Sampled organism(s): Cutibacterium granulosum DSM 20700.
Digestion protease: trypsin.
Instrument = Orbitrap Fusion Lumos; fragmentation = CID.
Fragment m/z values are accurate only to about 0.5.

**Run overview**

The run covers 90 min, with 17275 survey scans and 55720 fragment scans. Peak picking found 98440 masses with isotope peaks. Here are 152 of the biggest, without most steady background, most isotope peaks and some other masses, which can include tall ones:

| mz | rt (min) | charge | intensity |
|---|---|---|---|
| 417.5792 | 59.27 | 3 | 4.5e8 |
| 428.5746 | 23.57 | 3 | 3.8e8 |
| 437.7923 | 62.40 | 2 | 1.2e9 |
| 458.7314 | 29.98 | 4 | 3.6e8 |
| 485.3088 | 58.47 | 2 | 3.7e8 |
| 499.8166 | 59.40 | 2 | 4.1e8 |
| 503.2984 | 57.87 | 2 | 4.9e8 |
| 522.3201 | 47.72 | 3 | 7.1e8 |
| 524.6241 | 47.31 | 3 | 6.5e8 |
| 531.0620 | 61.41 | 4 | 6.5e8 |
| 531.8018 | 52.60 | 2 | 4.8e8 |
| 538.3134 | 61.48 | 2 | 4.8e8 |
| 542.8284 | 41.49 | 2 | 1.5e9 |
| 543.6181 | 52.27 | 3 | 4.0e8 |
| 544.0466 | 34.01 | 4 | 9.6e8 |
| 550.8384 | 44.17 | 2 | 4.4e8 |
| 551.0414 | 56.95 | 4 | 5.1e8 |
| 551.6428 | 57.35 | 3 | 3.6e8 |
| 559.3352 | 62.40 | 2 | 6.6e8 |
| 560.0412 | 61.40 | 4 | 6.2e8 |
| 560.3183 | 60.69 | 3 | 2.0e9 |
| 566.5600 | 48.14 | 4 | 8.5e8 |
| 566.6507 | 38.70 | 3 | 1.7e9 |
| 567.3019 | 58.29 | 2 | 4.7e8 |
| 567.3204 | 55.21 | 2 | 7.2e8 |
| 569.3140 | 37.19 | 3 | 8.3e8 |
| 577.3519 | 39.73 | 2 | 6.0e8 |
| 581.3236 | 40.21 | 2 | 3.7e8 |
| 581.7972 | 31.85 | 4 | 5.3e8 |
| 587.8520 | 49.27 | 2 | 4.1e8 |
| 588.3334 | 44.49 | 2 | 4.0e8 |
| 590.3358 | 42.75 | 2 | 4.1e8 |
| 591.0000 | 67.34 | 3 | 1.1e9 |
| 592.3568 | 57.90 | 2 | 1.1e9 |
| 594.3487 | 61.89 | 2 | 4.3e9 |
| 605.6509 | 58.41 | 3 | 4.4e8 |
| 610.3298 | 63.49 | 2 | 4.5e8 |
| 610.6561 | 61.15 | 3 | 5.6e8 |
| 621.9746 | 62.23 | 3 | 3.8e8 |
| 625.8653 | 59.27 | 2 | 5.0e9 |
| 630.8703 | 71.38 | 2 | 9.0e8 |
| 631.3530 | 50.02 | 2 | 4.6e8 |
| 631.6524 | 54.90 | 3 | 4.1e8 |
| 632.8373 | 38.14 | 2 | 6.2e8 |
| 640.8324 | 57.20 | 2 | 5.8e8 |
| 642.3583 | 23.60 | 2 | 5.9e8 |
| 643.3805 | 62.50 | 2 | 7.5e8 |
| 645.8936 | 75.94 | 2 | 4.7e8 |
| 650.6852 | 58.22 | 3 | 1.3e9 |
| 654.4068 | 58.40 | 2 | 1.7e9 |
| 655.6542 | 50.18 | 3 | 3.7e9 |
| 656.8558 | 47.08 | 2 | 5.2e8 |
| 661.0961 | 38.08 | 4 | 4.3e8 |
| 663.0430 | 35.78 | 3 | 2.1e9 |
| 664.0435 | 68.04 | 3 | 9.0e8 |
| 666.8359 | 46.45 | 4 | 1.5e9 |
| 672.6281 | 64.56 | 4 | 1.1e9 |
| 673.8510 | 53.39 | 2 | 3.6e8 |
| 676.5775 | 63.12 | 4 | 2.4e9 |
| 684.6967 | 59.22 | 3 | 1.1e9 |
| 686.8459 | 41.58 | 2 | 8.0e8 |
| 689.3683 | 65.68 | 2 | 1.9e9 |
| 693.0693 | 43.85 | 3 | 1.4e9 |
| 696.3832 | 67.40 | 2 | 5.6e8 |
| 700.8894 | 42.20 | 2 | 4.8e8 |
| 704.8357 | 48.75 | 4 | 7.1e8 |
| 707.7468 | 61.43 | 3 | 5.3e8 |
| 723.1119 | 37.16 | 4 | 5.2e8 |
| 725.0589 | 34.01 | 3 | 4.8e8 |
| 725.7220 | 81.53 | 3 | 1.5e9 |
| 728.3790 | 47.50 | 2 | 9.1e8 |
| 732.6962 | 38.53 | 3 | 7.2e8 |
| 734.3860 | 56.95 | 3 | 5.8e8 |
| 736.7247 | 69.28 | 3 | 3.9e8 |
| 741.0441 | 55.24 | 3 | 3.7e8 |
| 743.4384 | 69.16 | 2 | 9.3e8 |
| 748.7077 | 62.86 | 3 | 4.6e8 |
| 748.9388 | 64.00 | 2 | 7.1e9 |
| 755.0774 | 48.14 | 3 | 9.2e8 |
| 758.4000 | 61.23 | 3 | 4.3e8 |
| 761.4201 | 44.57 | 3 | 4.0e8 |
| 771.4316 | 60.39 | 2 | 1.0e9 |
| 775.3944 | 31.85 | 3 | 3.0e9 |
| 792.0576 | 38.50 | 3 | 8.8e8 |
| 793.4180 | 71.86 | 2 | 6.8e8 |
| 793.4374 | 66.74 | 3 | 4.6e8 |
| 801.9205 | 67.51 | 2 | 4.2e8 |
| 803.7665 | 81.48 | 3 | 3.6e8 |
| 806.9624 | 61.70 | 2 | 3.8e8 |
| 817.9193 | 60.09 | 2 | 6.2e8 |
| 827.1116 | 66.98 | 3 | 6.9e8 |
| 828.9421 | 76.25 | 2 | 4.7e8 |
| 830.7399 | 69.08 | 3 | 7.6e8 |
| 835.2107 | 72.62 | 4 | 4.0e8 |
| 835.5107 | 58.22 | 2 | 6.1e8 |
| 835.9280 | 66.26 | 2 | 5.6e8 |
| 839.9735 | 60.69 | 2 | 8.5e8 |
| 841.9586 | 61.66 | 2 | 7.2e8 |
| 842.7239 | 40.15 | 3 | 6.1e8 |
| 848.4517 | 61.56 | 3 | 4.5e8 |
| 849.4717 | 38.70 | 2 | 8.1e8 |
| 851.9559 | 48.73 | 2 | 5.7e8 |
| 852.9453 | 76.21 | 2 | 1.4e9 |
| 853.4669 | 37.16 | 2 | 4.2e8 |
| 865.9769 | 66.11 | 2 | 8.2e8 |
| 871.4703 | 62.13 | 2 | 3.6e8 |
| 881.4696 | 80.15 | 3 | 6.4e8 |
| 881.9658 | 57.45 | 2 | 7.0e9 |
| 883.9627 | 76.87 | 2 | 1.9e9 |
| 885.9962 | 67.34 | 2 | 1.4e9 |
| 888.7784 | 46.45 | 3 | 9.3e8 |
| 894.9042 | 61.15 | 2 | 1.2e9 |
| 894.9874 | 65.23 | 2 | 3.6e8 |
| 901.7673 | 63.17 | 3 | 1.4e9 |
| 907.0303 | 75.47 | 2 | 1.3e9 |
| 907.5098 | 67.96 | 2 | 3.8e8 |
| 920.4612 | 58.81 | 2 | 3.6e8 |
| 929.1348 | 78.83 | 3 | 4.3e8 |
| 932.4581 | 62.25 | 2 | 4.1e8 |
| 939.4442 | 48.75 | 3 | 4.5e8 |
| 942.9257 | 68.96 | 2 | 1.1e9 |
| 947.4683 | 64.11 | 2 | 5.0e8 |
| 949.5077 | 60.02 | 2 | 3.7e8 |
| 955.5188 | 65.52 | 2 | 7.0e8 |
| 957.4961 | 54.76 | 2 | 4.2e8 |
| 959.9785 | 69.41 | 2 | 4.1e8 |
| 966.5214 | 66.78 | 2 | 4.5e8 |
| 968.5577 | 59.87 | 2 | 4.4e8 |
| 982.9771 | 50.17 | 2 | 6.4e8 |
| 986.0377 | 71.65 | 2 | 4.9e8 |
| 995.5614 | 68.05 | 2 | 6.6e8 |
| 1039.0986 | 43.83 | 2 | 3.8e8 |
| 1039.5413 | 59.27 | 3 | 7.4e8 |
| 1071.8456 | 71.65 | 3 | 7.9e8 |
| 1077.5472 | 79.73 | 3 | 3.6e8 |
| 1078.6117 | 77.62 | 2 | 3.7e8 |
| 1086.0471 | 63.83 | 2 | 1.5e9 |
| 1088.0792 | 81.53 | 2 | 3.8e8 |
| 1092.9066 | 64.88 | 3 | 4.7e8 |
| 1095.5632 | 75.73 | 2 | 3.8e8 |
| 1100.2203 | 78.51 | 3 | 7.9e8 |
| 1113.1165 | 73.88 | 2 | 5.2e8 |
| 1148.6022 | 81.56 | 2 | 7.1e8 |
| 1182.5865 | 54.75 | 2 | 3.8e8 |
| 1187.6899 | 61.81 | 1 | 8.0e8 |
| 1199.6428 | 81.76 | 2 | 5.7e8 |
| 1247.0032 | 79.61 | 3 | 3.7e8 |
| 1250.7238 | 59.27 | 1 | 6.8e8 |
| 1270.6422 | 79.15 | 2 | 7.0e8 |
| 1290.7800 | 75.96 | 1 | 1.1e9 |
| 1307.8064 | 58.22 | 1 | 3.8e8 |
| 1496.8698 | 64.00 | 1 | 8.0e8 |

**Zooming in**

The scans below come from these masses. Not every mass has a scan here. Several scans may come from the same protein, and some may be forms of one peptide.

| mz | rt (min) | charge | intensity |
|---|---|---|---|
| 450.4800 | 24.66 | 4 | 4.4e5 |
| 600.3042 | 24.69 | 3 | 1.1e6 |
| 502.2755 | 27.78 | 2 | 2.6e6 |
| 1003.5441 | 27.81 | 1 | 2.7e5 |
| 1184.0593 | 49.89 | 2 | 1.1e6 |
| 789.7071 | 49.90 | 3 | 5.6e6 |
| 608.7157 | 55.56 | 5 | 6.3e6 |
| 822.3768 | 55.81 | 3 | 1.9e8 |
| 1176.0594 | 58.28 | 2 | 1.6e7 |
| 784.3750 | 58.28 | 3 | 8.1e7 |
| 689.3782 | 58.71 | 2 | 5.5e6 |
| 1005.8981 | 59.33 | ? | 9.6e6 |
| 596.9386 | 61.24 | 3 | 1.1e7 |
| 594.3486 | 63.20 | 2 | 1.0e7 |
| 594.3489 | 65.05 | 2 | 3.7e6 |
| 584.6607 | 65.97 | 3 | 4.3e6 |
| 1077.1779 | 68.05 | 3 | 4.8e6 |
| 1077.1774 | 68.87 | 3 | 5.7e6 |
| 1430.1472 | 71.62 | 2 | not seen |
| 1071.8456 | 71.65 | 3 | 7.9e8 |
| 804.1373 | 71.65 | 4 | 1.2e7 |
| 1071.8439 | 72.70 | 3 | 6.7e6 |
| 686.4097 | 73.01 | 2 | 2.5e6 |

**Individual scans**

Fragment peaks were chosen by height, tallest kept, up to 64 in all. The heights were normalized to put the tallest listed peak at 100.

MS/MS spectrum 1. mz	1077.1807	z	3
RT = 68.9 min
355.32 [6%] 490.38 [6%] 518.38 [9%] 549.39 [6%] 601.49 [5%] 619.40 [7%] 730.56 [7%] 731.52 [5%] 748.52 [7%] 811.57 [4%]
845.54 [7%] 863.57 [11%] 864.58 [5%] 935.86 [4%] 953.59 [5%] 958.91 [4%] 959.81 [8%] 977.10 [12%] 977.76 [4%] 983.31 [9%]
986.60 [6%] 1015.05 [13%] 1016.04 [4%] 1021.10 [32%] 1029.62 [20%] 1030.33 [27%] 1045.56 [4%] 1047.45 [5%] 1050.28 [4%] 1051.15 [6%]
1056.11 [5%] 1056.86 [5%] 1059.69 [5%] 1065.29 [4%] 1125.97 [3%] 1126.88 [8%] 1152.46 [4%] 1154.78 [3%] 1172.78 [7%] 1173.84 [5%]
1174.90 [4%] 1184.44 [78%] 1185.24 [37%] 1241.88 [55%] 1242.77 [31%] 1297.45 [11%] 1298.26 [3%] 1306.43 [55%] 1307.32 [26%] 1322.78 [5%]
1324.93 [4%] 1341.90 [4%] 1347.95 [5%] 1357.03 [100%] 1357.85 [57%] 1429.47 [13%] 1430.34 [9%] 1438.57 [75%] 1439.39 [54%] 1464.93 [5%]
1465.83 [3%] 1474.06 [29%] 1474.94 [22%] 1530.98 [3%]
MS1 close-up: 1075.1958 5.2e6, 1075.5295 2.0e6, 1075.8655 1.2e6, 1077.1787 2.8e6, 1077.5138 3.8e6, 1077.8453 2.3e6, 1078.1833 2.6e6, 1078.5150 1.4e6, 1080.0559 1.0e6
Hits: {"GILAYTEDPIVSTDIM(ox)GDSHSSIFDATETK": "highly likely"}
Source protein: Glyceraldehyde-3-phosphate dehydrogenase (H641_06730, U1EWK7)
Explained peaks: 549.39 y5, 811.57 y7, 1322.78 y12, 1029.62 y19^2, 1184.44 y22^2, 1241.88 y23^2, 1306.43 y24^2, 1357.03 y25^2, 1438.57 y26^2, 1474.06 y27^2, 355.32 b4, 518.38 b5, 619.40 b6, 748.52 b7, 863.57 b8, 1172.78 b11, 845.54 b8-18, 1045.56 a10, 977.10 y18-18^2 or y27-18^3, 1297.45 y24-18^2 or y24-17^2, 1429.47 y26-18^2 or y26-17^2, 864.58 b8 iso1, 1173.84 b11 iso1

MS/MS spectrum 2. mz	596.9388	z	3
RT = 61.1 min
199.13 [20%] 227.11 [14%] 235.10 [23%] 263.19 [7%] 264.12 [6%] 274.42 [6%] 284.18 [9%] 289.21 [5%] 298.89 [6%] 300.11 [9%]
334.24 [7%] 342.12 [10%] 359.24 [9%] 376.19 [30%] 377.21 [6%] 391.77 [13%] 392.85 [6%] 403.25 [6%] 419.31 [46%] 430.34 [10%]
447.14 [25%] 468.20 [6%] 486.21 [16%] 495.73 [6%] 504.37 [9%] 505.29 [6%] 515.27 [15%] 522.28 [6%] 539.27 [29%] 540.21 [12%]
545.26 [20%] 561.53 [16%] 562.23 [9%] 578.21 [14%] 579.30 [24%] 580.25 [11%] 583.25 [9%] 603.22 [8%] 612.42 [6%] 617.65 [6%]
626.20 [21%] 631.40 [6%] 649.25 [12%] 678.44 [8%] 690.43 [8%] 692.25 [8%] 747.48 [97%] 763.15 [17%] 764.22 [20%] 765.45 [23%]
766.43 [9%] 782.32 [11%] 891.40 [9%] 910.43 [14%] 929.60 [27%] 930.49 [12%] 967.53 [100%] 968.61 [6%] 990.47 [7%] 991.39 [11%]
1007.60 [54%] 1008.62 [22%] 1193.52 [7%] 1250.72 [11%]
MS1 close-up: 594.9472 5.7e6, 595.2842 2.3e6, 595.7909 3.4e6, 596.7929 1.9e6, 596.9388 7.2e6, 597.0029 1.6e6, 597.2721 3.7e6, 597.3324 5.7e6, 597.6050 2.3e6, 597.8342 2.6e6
Hits: {"VLSWYDNEWGYSNR": "almost certain"}
Source protein: Glyceraldehyde-3-phosphate dehydrogenase (H641_06730, U1EWK7)
Explained peaks: 289.21 y2, 376.19 y3, 539.27 y4, 298.89 y5^2, 782.32 y6, 391.77 y6^2, 300.11 b3, 486.21 b4, 649.25 b5, 1007.60 b8, 1193.52 b9, 626.20 b10^2, 522.28 y4-17, 578.21 y5-18, 579.30 y5-17, 468.20 b4-18, 631.40 b5-18, 990.47 b8-17, 504.37 b8^2 or y8-18^2, 764.22 b6 or y6-18, 377.21 y3 iso1, 540.21 y4 iso1, 580.25 y5-17 iso1, 1008.62 b8 iso1

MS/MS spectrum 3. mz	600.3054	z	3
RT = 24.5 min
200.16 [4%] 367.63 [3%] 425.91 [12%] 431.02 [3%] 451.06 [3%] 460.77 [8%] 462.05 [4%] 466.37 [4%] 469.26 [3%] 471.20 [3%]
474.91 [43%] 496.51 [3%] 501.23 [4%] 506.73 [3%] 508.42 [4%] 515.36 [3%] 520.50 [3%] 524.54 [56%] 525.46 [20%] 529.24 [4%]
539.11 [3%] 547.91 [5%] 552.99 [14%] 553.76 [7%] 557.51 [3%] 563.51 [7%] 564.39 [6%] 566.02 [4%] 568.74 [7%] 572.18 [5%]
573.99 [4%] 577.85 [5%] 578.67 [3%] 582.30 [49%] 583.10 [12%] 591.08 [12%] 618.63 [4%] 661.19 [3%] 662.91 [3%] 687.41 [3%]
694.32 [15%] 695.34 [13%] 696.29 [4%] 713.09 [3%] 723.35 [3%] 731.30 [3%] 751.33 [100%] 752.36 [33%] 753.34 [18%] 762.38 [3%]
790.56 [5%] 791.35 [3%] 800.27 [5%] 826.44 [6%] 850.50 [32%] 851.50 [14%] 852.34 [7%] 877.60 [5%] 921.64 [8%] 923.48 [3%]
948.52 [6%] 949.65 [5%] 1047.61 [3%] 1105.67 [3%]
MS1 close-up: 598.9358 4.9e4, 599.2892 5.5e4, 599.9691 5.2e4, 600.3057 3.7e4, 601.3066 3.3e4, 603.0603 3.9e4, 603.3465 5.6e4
Hits: {"AKHPAMQLAVGGC(cam)MAQK picked at isotope +1": "highly likely"}
Source protein: tRNA-2-methylthio-N(6)-dimethylallyladenosine synthase (miaB, A0A9X5LT52)
Explained peaks: 694.32 y6, 751.33 y7, 850.50 y8, 425.91 y8^2, 921.64 y9, 731.30 y14^2, 200.16 b2, 877.60 b8, 948.52 b9, 474.91 b9^2, 1047.61 b10, 524.54 b10^2, 552.99 b11^2, 762.38 b15^2, 826.44 b16^2, 752.36 y7 iso1, 851.50 y8 iso1, 949.65 b9 iso1

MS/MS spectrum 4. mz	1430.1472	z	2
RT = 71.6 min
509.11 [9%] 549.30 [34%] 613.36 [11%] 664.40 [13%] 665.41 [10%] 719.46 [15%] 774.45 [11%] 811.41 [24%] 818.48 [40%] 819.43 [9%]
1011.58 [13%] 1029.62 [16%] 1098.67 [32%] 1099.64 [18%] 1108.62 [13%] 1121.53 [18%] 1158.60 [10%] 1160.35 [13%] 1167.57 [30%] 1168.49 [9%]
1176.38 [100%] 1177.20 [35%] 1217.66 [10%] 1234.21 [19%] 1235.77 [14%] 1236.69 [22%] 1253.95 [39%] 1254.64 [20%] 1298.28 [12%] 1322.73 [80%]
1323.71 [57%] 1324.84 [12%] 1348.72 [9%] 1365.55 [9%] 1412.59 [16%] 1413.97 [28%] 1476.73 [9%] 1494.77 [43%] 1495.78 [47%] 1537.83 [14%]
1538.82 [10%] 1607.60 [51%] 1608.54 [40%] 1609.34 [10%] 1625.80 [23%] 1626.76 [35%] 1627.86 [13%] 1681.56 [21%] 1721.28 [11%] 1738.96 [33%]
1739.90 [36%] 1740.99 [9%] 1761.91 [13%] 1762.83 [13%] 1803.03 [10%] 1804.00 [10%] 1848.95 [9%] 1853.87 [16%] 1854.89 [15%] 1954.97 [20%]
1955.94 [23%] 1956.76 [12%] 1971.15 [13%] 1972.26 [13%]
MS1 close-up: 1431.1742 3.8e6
Against scan 1, this peptide measures about 370.24 Da lighter. Recurring here: that scan's y5, y7 and y12.
Hits: {"YTEDPIVSTDIMGDSHSSIFDATETK": "almost certain"}
Source protein: Glyceraldehyde-3-phosphate dehydrogenase (H641_06730, U1EWK7)
Explained peaks: 549.30 y5, 664.40 y6, 811.41 y7, 1011.58 y9, 1098.67 y10, 1235.77 y11, 1322.73 y12, 1494.77 y14, 1625.80 y15, 1738.96 y16, 1853.87 y17, 1954.97 y18, 1176.38 y22^2, 1298.28 y24^2, 818.48 b7, 1121.53 b10, 1537.83 b14, 1761.91 b16, 1848.95 b17, 1476.73 y14-18, 719.46 b6 or y13^2, 1217.66 y11-18 or b11-17, 1348.72 y25^2 or b12-17, 819.43 b7 iso1, 1099.64 y10 iso1, 1323.71 y12 iso1, 1495.78 y14 iso1, 1538.82 b14 iso1, 1739.90 y16 iso1, 1762.83 b16 iso1, 1854.89 y17 iso1, 1955.94 y18 iso1

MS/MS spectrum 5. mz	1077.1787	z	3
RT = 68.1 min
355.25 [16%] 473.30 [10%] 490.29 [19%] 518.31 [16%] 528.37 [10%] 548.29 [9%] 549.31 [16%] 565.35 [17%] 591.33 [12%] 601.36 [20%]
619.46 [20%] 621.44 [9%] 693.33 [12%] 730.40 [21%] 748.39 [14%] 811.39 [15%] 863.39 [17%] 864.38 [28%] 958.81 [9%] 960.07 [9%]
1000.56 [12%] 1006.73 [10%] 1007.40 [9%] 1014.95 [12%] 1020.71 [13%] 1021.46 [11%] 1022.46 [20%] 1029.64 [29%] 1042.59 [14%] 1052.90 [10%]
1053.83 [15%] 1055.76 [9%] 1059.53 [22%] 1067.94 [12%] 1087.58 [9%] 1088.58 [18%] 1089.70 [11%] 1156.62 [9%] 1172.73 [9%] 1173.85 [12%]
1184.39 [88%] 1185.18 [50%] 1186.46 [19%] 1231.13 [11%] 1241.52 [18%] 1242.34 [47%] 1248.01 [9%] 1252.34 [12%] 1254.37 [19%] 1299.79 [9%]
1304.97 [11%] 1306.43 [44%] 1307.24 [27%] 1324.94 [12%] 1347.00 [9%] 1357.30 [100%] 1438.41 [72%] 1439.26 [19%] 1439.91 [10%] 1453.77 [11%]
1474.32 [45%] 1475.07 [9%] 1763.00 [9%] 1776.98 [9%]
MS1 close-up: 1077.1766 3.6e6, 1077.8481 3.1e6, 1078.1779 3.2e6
The same precursor as scan 1. Shared peaks include that scan's b8, b11, y5, y7, y19^2, y22^2, y24^2 and y26^2.
Hits: {"GILAYTEDPIVSTDIM(ox)GDSHSSIFDATETK": "highly likely"}
Source protein: Glyceraldehyde-3-phosphate dehydrogenase (H641_06730, U1EWK7)
Explained peaks: 549.31 y5, 811.39 y7, 548.29 y15^3, 1029.64 y19^2, 1184.39 y22^2, 1306.43 y24^2, 1438.41 y26^2, 355.25 b4, 518.31 b5, 619.46 b6, 748.39 b7, 863.39 b8, 1172.73 b11, 601.36 b6-18, 730.40 b7-18, 490.29 a5, 591.33 a6, 1020.71 y28^3 or y19-18^2, 1241.52 y23^2 or b12-18

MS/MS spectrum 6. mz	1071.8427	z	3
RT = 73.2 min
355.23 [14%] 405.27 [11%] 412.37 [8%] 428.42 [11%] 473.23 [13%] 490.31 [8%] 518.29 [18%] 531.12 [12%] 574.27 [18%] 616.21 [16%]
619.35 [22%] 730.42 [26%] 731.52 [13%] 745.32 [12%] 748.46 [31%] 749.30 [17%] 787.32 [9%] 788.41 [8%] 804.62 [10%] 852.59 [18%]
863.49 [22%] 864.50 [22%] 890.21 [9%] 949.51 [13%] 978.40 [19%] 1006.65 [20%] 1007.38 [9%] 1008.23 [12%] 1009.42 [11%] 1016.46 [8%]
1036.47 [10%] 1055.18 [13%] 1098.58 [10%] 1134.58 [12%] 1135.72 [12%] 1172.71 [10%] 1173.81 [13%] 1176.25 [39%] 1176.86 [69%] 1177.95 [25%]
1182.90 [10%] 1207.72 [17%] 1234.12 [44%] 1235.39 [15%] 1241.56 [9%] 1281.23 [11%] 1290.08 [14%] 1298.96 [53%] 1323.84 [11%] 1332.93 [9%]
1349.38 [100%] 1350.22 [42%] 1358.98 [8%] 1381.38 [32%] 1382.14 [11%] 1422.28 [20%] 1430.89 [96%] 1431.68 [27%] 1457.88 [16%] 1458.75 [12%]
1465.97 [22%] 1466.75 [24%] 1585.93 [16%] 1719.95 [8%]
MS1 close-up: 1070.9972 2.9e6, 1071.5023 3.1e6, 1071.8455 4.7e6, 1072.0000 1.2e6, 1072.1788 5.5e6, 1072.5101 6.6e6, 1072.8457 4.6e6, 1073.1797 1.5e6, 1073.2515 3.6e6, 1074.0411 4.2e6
Compared with scan 5, this peptide measures about 16.01 Da lighter. Recurring here: that scan's b4, b5, b6, b7, b8 and b11. Moved by the same mass, divided by the ion's charge: scan 5's y22^2 to 1176.25.
Hits: {"GILAYTEDPIVSTDIMGDSHSSIFDATETK": "highly likely"}
Source protein: Glyceraldehyde-3-phosphate dehydrogenase (H641_06730, U1EWK7)
Explained peaks: 1098.58 y10, 1235.39 y11, 978.40 y18^2, 1176.25 y22^2, 1465.97 y27^2, 355.23 b4, 518.29 b5, 619.35 b6, 748.46 b7, 863.49 b8, 1172.71 b11, 1719.95 b16, 804.62 y15-18^2, 730.42 b7-18, 490.31 a5, 731.52 b7-18 iso1, 749.30 b7 iso1

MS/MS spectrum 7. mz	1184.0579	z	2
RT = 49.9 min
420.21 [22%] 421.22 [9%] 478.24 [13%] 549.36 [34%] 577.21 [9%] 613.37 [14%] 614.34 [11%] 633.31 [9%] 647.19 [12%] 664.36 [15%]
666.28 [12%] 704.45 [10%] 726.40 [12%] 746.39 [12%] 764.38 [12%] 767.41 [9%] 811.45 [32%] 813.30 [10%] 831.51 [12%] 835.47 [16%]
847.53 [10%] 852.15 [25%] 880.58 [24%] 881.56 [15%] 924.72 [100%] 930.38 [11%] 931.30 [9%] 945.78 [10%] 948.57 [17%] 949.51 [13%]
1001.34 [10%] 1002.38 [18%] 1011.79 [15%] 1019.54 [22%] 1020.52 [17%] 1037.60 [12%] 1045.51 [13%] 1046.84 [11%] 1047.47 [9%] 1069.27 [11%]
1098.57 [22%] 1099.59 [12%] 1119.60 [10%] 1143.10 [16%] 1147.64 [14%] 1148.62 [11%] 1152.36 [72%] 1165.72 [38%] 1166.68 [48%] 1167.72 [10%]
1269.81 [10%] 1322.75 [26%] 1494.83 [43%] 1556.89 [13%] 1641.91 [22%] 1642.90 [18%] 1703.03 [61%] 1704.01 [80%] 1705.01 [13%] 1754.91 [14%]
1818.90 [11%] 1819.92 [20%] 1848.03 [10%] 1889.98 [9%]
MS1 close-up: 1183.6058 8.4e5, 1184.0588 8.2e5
Against scan 1, the neutral mass is about 862.42 Da lighter. The peaks in common include that scan's y5, y7 and y12.
Hits: {"PIVSTDIM(ox)GDSHSSIFDATETK": "almost certain"}
Source protein: Glyceraldehyde-3-phosphate dehydrogenase (H641_06730, U1EWK7)
Explained peaks: 478.24 y4, 549.36 y5, 664.36 y6, 811.45 y7, 924.72 y8, 1011.79 y9, 1098.57 y10, 1322.75 y12, 1494.83 y14, 1641.91 y15, 1754.91 y16, 613.37 b6, 726.40 b7, 930.38 b9, 1045.51 b10, 1269.81 b12, 1556.89 b15, 1704.01 b16, 1818.90 b17, 1889.98 b18, 945.78 b18^2, 1099.59 y10 iso1, 1642.90 y15 iso1, 1705.01 b16 iso1

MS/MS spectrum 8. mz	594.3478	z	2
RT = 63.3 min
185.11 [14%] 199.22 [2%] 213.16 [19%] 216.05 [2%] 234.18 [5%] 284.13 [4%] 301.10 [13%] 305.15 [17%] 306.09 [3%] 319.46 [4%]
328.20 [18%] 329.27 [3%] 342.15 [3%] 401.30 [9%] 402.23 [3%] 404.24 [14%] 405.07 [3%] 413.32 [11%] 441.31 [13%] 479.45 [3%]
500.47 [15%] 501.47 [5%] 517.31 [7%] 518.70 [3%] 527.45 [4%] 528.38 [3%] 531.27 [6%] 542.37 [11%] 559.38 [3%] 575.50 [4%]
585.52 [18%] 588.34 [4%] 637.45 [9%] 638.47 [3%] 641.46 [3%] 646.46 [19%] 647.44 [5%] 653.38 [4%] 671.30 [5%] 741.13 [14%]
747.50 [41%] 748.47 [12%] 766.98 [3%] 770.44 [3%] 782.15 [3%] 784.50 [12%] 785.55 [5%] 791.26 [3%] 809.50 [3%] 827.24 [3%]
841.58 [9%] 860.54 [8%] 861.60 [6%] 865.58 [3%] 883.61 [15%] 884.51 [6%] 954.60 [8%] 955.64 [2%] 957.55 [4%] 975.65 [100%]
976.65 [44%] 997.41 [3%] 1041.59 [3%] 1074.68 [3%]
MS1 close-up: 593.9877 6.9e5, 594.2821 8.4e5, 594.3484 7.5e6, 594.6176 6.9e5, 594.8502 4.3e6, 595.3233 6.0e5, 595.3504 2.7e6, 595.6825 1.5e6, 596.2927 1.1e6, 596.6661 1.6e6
Hits: {"LVDLTELVASK": "almost certain"}
Source protein: Glyceraldehyde-3-phosphate dehydrogenase (H641_06730, U1EWK7)
Explained peaks: 234.18 y2, 305.15 y3, 404.24 y4, 517.31 y5, 646.46 y6, 747.50 y7, 860.54 y8, 975.65 y9, 1074.68 y10, 213.16 b2, 328.20 b3, 441.31 b4, 542.37 b5, 671.30 b6, 784.50 b7, 883.61 b8, 954.60 b9, 1041.59 b10, 957.55 y9-18, 653.38 b6-18, 865.58 b8-18, 185.11 a2, 413.32 a4, 585.52 prec-18^2, 405.07 y4 iso1, 647.44 y6 iso1, 748.47 y7 iso1, 785.55 b7 iso1, 884.51 b8 iso1, 955.64 b9 iso1, 976.65 y9 iso1

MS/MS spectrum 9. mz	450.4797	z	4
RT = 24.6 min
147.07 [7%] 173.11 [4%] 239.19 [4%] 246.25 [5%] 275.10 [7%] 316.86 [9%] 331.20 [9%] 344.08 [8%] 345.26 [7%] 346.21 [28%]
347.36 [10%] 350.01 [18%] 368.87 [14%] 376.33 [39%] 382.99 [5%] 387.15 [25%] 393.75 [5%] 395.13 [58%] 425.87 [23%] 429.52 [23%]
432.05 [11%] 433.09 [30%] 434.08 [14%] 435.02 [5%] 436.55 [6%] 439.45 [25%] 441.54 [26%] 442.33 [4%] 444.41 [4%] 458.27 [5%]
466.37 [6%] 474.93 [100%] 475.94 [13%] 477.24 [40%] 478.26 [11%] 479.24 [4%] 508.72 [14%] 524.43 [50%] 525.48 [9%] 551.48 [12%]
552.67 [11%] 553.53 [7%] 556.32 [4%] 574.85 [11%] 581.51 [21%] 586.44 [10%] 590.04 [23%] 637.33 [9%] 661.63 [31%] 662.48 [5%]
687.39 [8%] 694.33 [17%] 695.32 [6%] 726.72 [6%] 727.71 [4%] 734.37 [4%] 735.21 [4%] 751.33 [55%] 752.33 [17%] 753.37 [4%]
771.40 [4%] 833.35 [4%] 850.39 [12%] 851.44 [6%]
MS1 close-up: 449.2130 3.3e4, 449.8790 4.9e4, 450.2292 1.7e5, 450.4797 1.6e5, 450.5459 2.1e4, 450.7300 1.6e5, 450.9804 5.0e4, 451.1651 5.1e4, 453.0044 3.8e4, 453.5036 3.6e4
Hits: {"AKHPAMQLAVGGC(cam)MAQK picked at isotope +1": "highly likely"}
Source protein: tRNA-2-methylthio-N(6)-dimethylallyladenosine synthase (miaB, A0A9X5LT52)
Explained peaks: 147.07 y1, 275.10 y2, 346.21 y3, 477.24 y4, 239.19 y4^2, 637.33 y5, 694.33 y6, 751.33 y7, 376.33 y7^2, 850.39 y8, 425.87 y8^2, 439.45 b8^2, 474.93 b9^2, 316.86 b9^3, 524.43 b10^2, 350.01 b10^3, 581.51 b12^2, 661.63 b13^2, 441.54 b13^3, 551.48 b16^3, 734.37 y7-17, 833.35 y8-17, 478.26 y4 iso1, 695.32 y6 iso1, 752.33 y7 iso1, 851.44 y8 iso1

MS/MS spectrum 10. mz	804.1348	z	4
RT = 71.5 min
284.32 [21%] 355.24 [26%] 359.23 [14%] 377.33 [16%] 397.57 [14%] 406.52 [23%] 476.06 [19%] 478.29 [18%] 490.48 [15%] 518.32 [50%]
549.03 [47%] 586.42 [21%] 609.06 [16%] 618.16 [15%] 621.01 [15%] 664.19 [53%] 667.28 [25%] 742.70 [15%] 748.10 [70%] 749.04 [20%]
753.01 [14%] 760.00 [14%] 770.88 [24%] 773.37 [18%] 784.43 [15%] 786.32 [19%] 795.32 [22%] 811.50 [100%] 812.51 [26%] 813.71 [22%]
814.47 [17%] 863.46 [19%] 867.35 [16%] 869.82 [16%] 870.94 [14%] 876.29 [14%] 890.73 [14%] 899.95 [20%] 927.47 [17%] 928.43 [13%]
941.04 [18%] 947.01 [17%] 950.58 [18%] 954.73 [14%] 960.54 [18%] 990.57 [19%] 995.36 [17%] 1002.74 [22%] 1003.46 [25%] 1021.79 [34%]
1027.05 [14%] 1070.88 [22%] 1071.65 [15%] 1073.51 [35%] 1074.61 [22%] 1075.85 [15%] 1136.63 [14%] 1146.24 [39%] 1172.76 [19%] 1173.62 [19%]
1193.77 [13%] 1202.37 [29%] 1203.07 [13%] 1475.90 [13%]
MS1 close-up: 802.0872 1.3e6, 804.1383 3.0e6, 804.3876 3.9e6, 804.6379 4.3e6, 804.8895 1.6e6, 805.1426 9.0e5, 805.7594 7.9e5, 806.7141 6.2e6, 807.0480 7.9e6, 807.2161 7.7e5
Same neutral mass as scan 6, in a different charge state, but 2 min earlier. Shared peaks include that scan's b4, b5, b8 and b11.
Hits: {"GILAYTEDPIVSTDIMGDSHSSIFDATETK": "almost certain"}
Source protein: Glyceraldehyde-3-phosphate dehydrogenase (H641_06730, U1EWK7)
Explained peaks: 377.33 y3, 478.29 y4, 549.03 y5, 664.19 y6, 811.50 y7, 869.82 y16^2, 927.47 y17^2, 1021.79 y19^2, 1070.88 y20^2, 284.32 b3, 355.24 b4, 518.32 b5, 863.46 b8, 960.54 b9, 1073.51 b10, 1172.76 b11, 1475.90 b14, 795.32 b15^2, 1202.37 b23^2, 359.23 y3-18, 1136.63 b22-18^2, 748.10 y14^2 or b7, 812.51 y7 iso1, 1074.61 b10 iso1

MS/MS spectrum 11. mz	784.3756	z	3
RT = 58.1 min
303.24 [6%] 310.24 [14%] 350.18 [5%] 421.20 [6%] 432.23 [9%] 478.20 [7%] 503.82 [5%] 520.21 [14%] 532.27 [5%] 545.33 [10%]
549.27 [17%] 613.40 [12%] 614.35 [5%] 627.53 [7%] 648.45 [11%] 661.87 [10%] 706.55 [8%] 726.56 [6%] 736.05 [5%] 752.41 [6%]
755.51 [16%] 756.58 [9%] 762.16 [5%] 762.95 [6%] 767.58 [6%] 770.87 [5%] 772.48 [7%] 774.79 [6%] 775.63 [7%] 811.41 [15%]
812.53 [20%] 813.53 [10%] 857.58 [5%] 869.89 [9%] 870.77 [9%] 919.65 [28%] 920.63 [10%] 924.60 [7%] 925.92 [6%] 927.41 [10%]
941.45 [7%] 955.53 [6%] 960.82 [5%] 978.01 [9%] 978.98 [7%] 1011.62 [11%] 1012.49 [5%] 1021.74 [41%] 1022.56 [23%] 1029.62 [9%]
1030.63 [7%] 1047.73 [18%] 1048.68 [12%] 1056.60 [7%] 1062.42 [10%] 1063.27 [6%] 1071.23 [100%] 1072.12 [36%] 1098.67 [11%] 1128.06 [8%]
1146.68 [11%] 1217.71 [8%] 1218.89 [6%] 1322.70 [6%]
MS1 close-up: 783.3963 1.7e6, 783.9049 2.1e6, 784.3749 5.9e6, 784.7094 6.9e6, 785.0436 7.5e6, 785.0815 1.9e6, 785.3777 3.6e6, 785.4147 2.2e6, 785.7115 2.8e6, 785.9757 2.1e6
Relative to scan 7, the neutral mass is about 16.00 Da lighter. Shared peaks include that scan's b7, y4, y5, y7, y8, y9, y10 and y12. Moved by the same mass: scan 7's b10 to 1029.62.
Hits: {"PIVSTDIMGDSHSSIFDATETK": "almost certain"}
Source protein: Glyceraldehyde-3-phosphate dehydrogenase (H641_06730, U1EWK7)
Explained peaks: 478.20 y4, 549.27 y5, 811.41 y7, 924.60 y8, 1011.62 y9, 1098.67 y10, 1322.70 y12, 869.89 y16^2, 927.41 y17^2, 978.01 y18^2, 1021.74 y19^2, 1071.23 y20^2, 310.24 b3, 613.40 b6, 726.56 b7, 857.58 b8, 1029.62 b10, 627.53 b12^2, 770.87 b15^2, 532.27 y5-17, 661.87 y12^2 or b13-18^2, 614.35 b6 iso1, 1012.49 y9 iso1, 1030.63 b10 iso1

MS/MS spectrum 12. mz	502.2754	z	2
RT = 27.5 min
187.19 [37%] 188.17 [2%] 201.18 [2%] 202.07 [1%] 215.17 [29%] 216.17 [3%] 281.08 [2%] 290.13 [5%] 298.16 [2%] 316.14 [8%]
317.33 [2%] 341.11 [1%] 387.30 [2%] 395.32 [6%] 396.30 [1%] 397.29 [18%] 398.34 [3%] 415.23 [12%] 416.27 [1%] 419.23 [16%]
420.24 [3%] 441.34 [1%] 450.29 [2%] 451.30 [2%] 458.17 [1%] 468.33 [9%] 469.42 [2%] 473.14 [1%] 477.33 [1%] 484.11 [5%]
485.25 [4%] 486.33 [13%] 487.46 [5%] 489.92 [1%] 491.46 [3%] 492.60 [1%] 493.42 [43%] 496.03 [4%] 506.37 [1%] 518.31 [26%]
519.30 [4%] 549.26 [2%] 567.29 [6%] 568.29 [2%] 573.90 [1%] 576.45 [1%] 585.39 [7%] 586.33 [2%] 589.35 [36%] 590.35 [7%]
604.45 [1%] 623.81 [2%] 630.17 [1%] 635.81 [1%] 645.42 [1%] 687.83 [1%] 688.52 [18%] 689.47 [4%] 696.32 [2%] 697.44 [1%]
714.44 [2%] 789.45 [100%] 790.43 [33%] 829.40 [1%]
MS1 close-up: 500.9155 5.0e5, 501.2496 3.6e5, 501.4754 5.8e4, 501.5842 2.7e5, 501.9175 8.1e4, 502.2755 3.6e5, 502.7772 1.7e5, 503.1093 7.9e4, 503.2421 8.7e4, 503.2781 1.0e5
Hits: {"TITVAVEDR": "almost certain"}
Source protein: Small ribosomal subunit protein uS17 (rpsQ, U1GDM1)
Explained peaks: 290.13 y2, 419.23 y3, 518.31 y4, 589.35 y5, 688.52 y6, 789.45 y7, 395.32 y7^2, 215.17 b2, 316.14 b3, 415.23 b4, 486.33 b5, 585.39 b6, 714.44 b7, 298.16 b3-18, 397.29 b4-18, 468.33 b5-18, 567.29 b6-18, 187.19 a2, 493.42 prec-18^2, 398.34 b4-18 iso1, 416.27 b4 iso1, 420.24 y3 iso1, 469.42 b5-18 iso1, 487.46 b5 iso1, 519.30 y4 iso1, 568.29 b6-18 iso1, 586.33 b6 iso1, 590.35 y5 iso1, 689.47 y6 iso1, 790.43 y7 iso1

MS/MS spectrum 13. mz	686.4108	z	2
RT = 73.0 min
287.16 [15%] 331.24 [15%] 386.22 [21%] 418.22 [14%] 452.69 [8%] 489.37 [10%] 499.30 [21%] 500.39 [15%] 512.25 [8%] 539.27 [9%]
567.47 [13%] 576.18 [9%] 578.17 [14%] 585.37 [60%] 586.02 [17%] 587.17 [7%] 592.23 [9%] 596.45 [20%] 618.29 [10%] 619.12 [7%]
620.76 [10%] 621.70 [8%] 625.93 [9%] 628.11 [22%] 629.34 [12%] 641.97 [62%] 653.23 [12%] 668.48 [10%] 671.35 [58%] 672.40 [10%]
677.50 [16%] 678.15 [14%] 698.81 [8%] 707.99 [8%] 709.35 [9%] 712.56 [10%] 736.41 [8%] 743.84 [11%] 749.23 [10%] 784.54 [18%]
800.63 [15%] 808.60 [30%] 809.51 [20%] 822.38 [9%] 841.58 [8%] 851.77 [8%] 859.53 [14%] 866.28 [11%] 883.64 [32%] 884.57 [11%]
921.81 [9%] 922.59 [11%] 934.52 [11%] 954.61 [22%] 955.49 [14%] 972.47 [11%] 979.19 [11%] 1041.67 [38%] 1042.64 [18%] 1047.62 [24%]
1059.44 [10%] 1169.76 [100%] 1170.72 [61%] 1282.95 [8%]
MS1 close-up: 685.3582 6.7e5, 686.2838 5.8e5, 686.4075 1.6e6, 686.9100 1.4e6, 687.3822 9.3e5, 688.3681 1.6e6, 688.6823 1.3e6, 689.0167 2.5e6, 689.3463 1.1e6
Compared with scan 8, this peptide measures about 184.13 Da heavier. Recurring here: scan 8's b6, b7, b8, b9 and b10. Shifted by that mass: scan 8's y2 to 418.22 (y4 here), y3 to 489.37 (y5 here).
Hits: {"LVDLTELVASKLA": "almost certain"}
Source protein: Glyceraldehyde-3-phosphate dehydrogenase (H641_06730, U1EWK7)
Explained peaks: 331.24 y3, 418.22 y4, 489.37 y5, 671.35 b6, 784.54 b7, 883.64 b8, 954.61 b9, 1041.67 b10, 1169.76 b11, 585.37 b11^2, 1282.95 b12, 641.97 b12^2, 677.50 prec-18^2, 672.40 b6 iso1, 884.57 b8 iso1, 955.49 b9 iso1, 1042.64 b10 iso1, 1170.72 b11 iso1

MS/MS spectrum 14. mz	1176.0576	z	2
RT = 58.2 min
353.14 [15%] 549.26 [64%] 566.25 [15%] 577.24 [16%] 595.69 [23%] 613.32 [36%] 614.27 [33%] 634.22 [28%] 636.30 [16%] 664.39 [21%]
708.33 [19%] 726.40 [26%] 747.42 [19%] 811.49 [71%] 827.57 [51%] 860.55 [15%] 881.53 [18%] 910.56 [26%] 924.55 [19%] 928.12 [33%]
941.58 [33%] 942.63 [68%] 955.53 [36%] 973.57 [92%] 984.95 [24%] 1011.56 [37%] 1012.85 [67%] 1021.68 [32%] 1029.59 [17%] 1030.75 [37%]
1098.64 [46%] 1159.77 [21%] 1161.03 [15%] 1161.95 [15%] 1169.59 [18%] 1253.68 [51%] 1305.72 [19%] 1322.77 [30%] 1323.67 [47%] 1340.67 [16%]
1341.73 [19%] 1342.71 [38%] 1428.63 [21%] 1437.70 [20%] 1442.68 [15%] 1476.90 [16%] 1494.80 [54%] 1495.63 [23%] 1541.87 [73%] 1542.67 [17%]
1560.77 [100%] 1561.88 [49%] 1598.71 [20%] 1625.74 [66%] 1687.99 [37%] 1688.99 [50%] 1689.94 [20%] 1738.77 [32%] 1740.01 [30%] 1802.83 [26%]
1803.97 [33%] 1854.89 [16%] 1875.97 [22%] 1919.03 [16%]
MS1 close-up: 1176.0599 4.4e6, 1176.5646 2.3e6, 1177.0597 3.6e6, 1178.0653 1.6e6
Same neutral mass as scan 11, at another charge and at about the same time. The peaks in common include scan 11's b10, y5, y7, y8, y9, y10, y12 and y19^2.
Hits: {"PIVSTDIMGDSHSSIFDATETK": "almost certain"}
Source protein: Glyceraldehyde-3-phosphate dehydrogenase (H641_06730, U1EWK7)
Explained peaks: 549.26 y5, 664.39 y6, 811.49 y7, 924.55 y8, 1011.56 y9, 1098.64 y10, 1322.77 y12, 1437.70 y13, 1494.80 y14, 1625.74 y15, 1738.77 y16, 1021.68 y19^2, 613.32 b6, 726.40 b7, 1029.59 b10, 1253.68 b12, 1340.67 b13, 1687.99 b16, 1802.83 b17, 1305.72 y12-17, 1495.63 y14 iso1, 1803.97 b17 iso1

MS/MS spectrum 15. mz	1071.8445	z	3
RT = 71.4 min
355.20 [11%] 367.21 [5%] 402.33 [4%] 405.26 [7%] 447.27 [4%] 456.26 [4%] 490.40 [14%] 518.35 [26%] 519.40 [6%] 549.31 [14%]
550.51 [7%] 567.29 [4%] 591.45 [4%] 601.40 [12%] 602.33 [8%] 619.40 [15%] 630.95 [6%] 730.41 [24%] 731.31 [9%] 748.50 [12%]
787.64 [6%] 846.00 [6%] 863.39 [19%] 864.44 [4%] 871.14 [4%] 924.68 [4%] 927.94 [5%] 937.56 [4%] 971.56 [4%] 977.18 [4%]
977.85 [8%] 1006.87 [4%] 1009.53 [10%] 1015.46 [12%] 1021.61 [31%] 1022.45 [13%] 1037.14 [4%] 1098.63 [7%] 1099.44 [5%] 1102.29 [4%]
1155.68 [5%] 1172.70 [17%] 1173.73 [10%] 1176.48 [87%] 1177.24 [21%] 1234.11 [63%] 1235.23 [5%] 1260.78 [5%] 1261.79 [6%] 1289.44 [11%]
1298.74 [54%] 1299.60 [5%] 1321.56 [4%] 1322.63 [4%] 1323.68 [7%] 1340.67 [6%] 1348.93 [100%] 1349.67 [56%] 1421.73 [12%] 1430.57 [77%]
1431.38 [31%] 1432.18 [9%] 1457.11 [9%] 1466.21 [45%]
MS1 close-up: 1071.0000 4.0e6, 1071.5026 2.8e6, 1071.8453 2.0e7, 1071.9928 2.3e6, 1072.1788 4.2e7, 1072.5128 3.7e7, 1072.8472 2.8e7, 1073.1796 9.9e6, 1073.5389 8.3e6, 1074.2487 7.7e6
Same neutral mass as scan 10, in a different charge state and at about the same time. Recurring here: that scan's b4, b5, b8, b11, y5 and y19^2.
Hits: {"GILAYTEDPIVSTDIMGDSHSSIFDATETK": "highly likely"}
Source protein: Glyceraldehyde-3-phosphate dehydrogenase (H641_06730, U1EWK7)
Explained peaks: 549.31 y5, 1098.63 y10, 1322.63 y12, 1021.61 y19^2, 1176.48 y22^2, 1348.93 y25^2, 1430.57 y26^2, 1015.46 y28^3, 355.20 b4, 518.35 b5, 619.40 b6, 748.50 b7, 863.39 b8, 1172.70 b11, 1102.29 b21^2, 601.40 b6-18, 730.41 b7-18, 937.56 b18-18^2, 490.40 a5, 519.40 b5 iso1, 731.31 b7-18 iso1, 864.44 b8 iso1, 1099.44 y10 iso1, 1173.73 b11 iso1

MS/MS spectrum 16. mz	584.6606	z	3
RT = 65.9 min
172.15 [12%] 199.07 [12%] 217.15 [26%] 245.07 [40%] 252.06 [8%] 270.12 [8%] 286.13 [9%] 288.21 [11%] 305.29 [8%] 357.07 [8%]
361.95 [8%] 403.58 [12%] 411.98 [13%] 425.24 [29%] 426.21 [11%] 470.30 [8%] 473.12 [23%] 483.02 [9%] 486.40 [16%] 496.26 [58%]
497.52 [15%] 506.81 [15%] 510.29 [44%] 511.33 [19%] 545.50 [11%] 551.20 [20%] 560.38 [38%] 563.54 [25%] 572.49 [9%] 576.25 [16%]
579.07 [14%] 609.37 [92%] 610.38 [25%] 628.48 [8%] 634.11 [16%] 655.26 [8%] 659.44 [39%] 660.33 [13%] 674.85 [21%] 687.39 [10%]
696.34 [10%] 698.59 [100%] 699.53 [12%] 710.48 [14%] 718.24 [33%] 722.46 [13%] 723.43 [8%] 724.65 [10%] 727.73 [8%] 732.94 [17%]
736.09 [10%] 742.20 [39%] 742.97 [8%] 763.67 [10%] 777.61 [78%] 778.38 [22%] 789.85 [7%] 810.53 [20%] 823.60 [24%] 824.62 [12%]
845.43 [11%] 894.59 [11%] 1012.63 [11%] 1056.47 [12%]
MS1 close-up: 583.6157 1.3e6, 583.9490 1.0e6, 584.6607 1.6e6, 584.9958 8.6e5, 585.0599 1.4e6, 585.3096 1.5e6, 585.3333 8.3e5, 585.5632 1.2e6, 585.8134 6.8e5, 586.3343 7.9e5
Hits: {"TPASETASLATILAHLR": "almost certain"}
Source protein: Probable replication restart protein PriA (priA, A0A9X5LUY1)
Explained peaks: 288.21 y2, 425.24 y3, 496.26 y4, 609.37 y5, 305.29 y5^2, 722.46 y6, 361.95 y6^2, 823.60 y7, 894.59 y8, 634.11 y12^2, 698.59 y13^2, 742.20 y14^2, 777.61 y15^2, 199.07 b2, 270.12 b3, 357.07 b4, 572.49 b12^2, 789.85 b16^2, 506.81 b11-18^2, 655.26 b14-18^2, 732.94 b15^2 or y14-18^2, 426.21 y3 iso1, 610.38 y5 iso1, 824.62 y7 iso1

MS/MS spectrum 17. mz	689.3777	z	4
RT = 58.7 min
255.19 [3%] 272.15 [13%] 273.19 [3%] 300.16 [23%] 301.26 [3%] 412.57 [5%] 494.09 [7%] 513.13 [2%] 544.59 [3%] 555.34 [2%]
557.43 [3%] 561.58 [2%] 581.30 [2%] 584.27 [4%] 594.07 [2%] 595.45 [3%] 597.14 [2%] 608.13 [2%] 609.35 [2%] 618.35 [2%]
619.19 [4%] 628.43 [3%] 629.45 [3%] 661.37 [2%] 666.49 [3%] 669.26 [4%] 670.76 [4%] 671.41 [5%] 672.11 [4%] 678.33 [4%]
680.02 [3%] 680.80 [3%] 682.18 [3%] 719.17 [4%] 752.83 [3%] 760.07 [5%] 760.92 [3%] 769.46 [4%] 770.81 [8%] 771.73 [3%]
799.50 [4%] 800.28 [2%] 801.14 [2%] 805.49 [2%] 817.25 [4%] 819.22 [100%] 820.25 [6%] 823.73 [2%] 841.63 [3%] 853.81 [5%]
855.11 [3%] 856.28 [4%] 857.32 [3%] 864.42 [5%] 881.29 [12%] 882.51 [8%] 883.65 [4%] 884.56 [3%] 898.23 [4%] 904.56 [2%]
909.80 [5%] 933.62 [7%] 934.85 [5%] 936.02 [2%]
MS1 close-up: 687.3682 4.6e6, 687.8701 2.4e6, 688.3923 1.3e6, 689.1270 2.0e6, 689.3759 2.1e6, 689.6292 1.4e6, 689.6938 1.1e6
Hits: {"LWGSGAQVHSVLPELAAVDPQ(deam)RPGLR": "less likely", "LWGSGAQVHSVLPELAAVDPQRPGLR picked at isotope +1": "less likely"}
Source protein: Putative formiminoglutamate deiminase (H641_04844, U1FCS4), if the peptide is right
Explained peaks, taking the likeliest candidate: 819.22 y24^3, 881.29 y25^3, 300.16 b2, 799.50 b8, 272.15 a2

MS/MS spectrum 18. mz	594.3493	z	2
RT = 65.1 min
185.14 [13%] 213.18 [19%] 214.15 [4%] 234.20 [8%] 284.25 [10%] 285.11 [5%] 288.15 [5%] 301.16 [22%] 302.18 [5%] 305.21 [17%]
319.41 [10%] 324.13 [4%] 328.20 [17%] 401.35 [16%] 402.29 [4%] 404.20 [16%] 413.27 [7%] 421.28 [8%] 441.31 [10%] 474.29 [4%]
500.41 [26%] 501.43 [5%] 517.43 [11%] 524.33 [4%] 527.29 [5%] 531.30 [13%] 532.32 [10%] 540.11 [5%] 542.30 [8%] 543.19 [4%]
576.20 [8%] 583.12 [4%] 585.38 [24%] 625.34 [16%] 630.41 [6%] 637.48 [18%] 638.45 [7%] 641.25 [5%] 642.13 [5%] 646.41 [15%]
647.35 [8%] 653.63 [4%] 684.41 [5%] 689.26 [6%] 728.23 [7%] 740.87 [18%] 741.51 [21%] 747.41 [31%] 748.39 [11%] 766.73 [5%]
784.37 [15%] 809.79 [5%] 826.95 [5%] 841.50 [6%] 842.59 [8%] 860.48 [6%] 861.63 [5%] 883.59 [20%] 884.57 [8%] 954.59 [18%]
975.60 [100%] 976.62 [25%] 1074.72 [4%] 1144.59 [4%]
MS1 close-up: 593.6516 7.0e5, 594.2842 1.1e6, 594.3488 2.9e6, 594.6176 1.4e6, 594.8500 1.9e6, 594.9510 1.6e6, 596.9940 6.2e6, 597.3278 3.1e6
The same precursor as scan 8, but 2 min later. Shared peaks include that scan's y3, y4, y5, y6, y7, y8, y9 and y10.
Hits: {"LVDLTELVASK": "almost certain"}
Source protein: Glyceraldehyde-3-phosphate dehydrogenase (H641_06730, U1EWK7)
Explained peaks: 234.20 y2, 305.21 y3, 404.20 y4, 517.43 y5, 646.41 y6, 747.41 y7, 860.48 y8, 975.60 y9, 1074.72 y10, 213.18 b2, 328.20 b3, 441.31 b4, 542.30 b5, 784.37 b7, 883.59 b8, 954.59 b9, 288.15 y3-17, 500.41 y5-17, 842.59 y8-18, 524.33 b5-18, 185.14 a2, 413.27 a4, 585.38 prec-18^2, 501.43 y5-17 iso1, 647.35 y6 iso1, 748.39 y7 iso1, 884.57 b8 iso1, 976.62 y9 iso1

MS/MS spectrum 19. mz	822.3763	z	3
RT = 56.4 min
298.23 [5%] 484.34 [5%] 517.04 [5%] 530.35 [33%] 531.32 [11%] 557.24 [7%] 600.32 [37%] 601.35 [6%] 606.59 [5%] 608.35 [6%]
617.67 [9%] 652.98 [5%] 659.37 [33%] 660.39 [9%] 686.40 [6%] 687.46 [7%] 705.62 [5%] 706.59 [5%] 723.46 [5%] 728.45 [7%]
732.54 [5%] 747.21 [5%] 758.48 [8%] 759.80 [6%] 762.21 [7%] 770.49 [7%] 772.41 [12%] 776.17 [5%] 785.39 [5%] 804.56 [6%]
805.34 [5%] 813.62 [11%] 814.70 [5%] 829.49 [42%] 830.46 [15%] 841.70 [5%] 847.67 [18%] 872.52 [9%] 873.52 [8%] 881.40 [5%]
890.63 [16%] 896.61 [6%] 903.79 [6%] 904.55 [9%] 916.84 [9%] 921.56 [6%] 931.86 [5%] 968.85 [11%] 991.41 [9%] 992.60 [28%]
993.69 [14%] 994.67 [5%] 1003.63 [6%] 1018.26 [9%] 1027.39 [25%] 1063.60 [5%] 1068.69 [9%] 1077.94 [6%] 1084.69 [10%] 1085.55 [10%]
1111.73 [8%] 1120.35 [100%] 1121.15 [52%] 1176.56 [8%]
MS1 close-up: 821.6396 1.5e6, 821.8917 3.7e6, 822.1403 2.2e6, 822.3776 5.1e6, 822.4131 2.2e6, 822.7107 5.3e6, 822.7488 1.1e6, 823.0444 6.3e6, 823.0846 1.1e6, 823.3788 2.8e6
Hits: unknown

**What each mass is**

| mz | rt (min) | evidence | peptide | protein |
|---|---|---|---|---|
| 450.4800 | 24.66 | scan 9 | AKHPAMQLAVGGC(cam)MAQK picked at isotope +1 | miaB |
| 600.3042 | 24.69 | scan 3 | AKHPAMQLAVGGC(cam)MAQK picked at isotope +1 | miaB |
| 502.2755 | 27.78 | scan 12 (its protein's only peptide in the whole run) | TITVAVEDR | rpsQ (rests on one peptide) |
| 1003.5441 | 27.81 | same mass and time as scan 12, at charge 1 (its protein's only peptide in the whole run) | TITVAVEDR | rpsQ (rests on one peptide) |
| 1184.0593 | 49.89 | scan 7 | PIVSTDIM(ox)GDSHSSIFDATETK | Glyceraldehyde-3-phosphate dehydrogenase (U1EWK7) |
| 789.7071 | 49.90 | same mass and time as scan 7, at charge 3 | PIVSTDIM(ox)GDSHSSIFDATETK | Glyceraldehyde-3-phosphate dehydrogenase (U1EWK7) |
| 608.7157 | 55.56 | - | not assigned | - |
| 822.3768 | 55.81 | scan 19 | not assigned | - |
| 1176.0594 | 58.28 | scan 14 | PIVSTDIMGDSHSSIFDATETK | Glyceraldehyde-3-phosphate dehydrogenase (U1EWK7) |
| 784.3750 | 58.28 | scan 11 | PIVSTDIMGDSHSSIFDATETK | Glyceraldehyde-3-phosphate dehydrogenase (U1EWK7) |
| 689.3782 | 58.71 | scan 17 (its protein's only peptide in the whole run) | LWGSGAQVHSVLPELAAVDPQ(deam)RPGLR (only a guess) | Putative formiminoglutamate deiminase (U1FCS4), if the peptide is right (rests on one peptide) |
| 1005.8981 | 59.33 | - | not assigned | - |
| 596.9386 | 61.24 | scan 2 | VLSWYDNEWGYSNR | Glyceraldehyde-3-phosphate dehydrogenase (U1EWK7) |
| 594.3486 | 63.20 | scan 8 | LVDLTELVASK | Glyceraldehyde-3-phosphate dehydrogenase (U1EWK7) |
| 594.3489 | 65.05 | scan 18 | LVDLTELVASK | Glyceraldehyde-3-phosphate dehydrogenase (U1EWK7) |
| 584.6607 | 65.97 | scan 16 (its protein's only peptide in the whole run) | TPASETASLATILAHLR | priA (rests on one peptide) |
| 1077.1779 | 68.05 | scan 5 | GILAYTEDPIVSTDIM(ox)GDSHSSIFDATETK | Glyceraldehyde-3-phosphate dehydrogenase (U1EWK7) |
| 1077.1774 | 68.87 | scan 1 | GILAYTEDPIVSTDIM(ox)GDSHSSIFDATETK | Glyceraldehyde-3-phosphate dehydrogenase (U1EWK7) |
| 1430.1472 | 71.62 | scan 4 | YTEDPIVSTDIMGDSHSSIFDATETK | Glyceraldehyde-3-phosphate dehydrogenase (U1EWK7) |
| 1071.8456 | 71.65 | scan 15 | GILAYTEDPIVSTDIMGDSHSSIFDATETK | Glyceraldehyde-3-phosphate dehydrogenase (U1EWK7) |
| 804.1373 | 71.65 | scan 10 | GILAYTEDPIVSTDIMGDSHSSIFDATETK | Glyceraldehyde-3-phosphate dehydrogenase (U1EWK7) |
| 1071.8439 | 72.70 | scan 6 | GILAYTEDPIVSTDIMGDSHSSIFDATETK | Glyceraldehyde-3-phosphate dehydrogenase (U1EWK7) |
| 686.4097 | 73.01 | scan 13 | LVDLTELVASKLA | Glyceraldehyde-3-phosphate dehydrogenase (U1EWK7) |

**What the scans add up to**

- Scans 1, 2, 4, 5, 6, 7, 8, 10, 11, 13, 14, 15 and 18: 6 peptides of Glyceraldehyde-3-phosphate dehydrogenase (H641_06730, U1EWK7). These scans cover residues 272-301 and 309-335 of its 335 residues.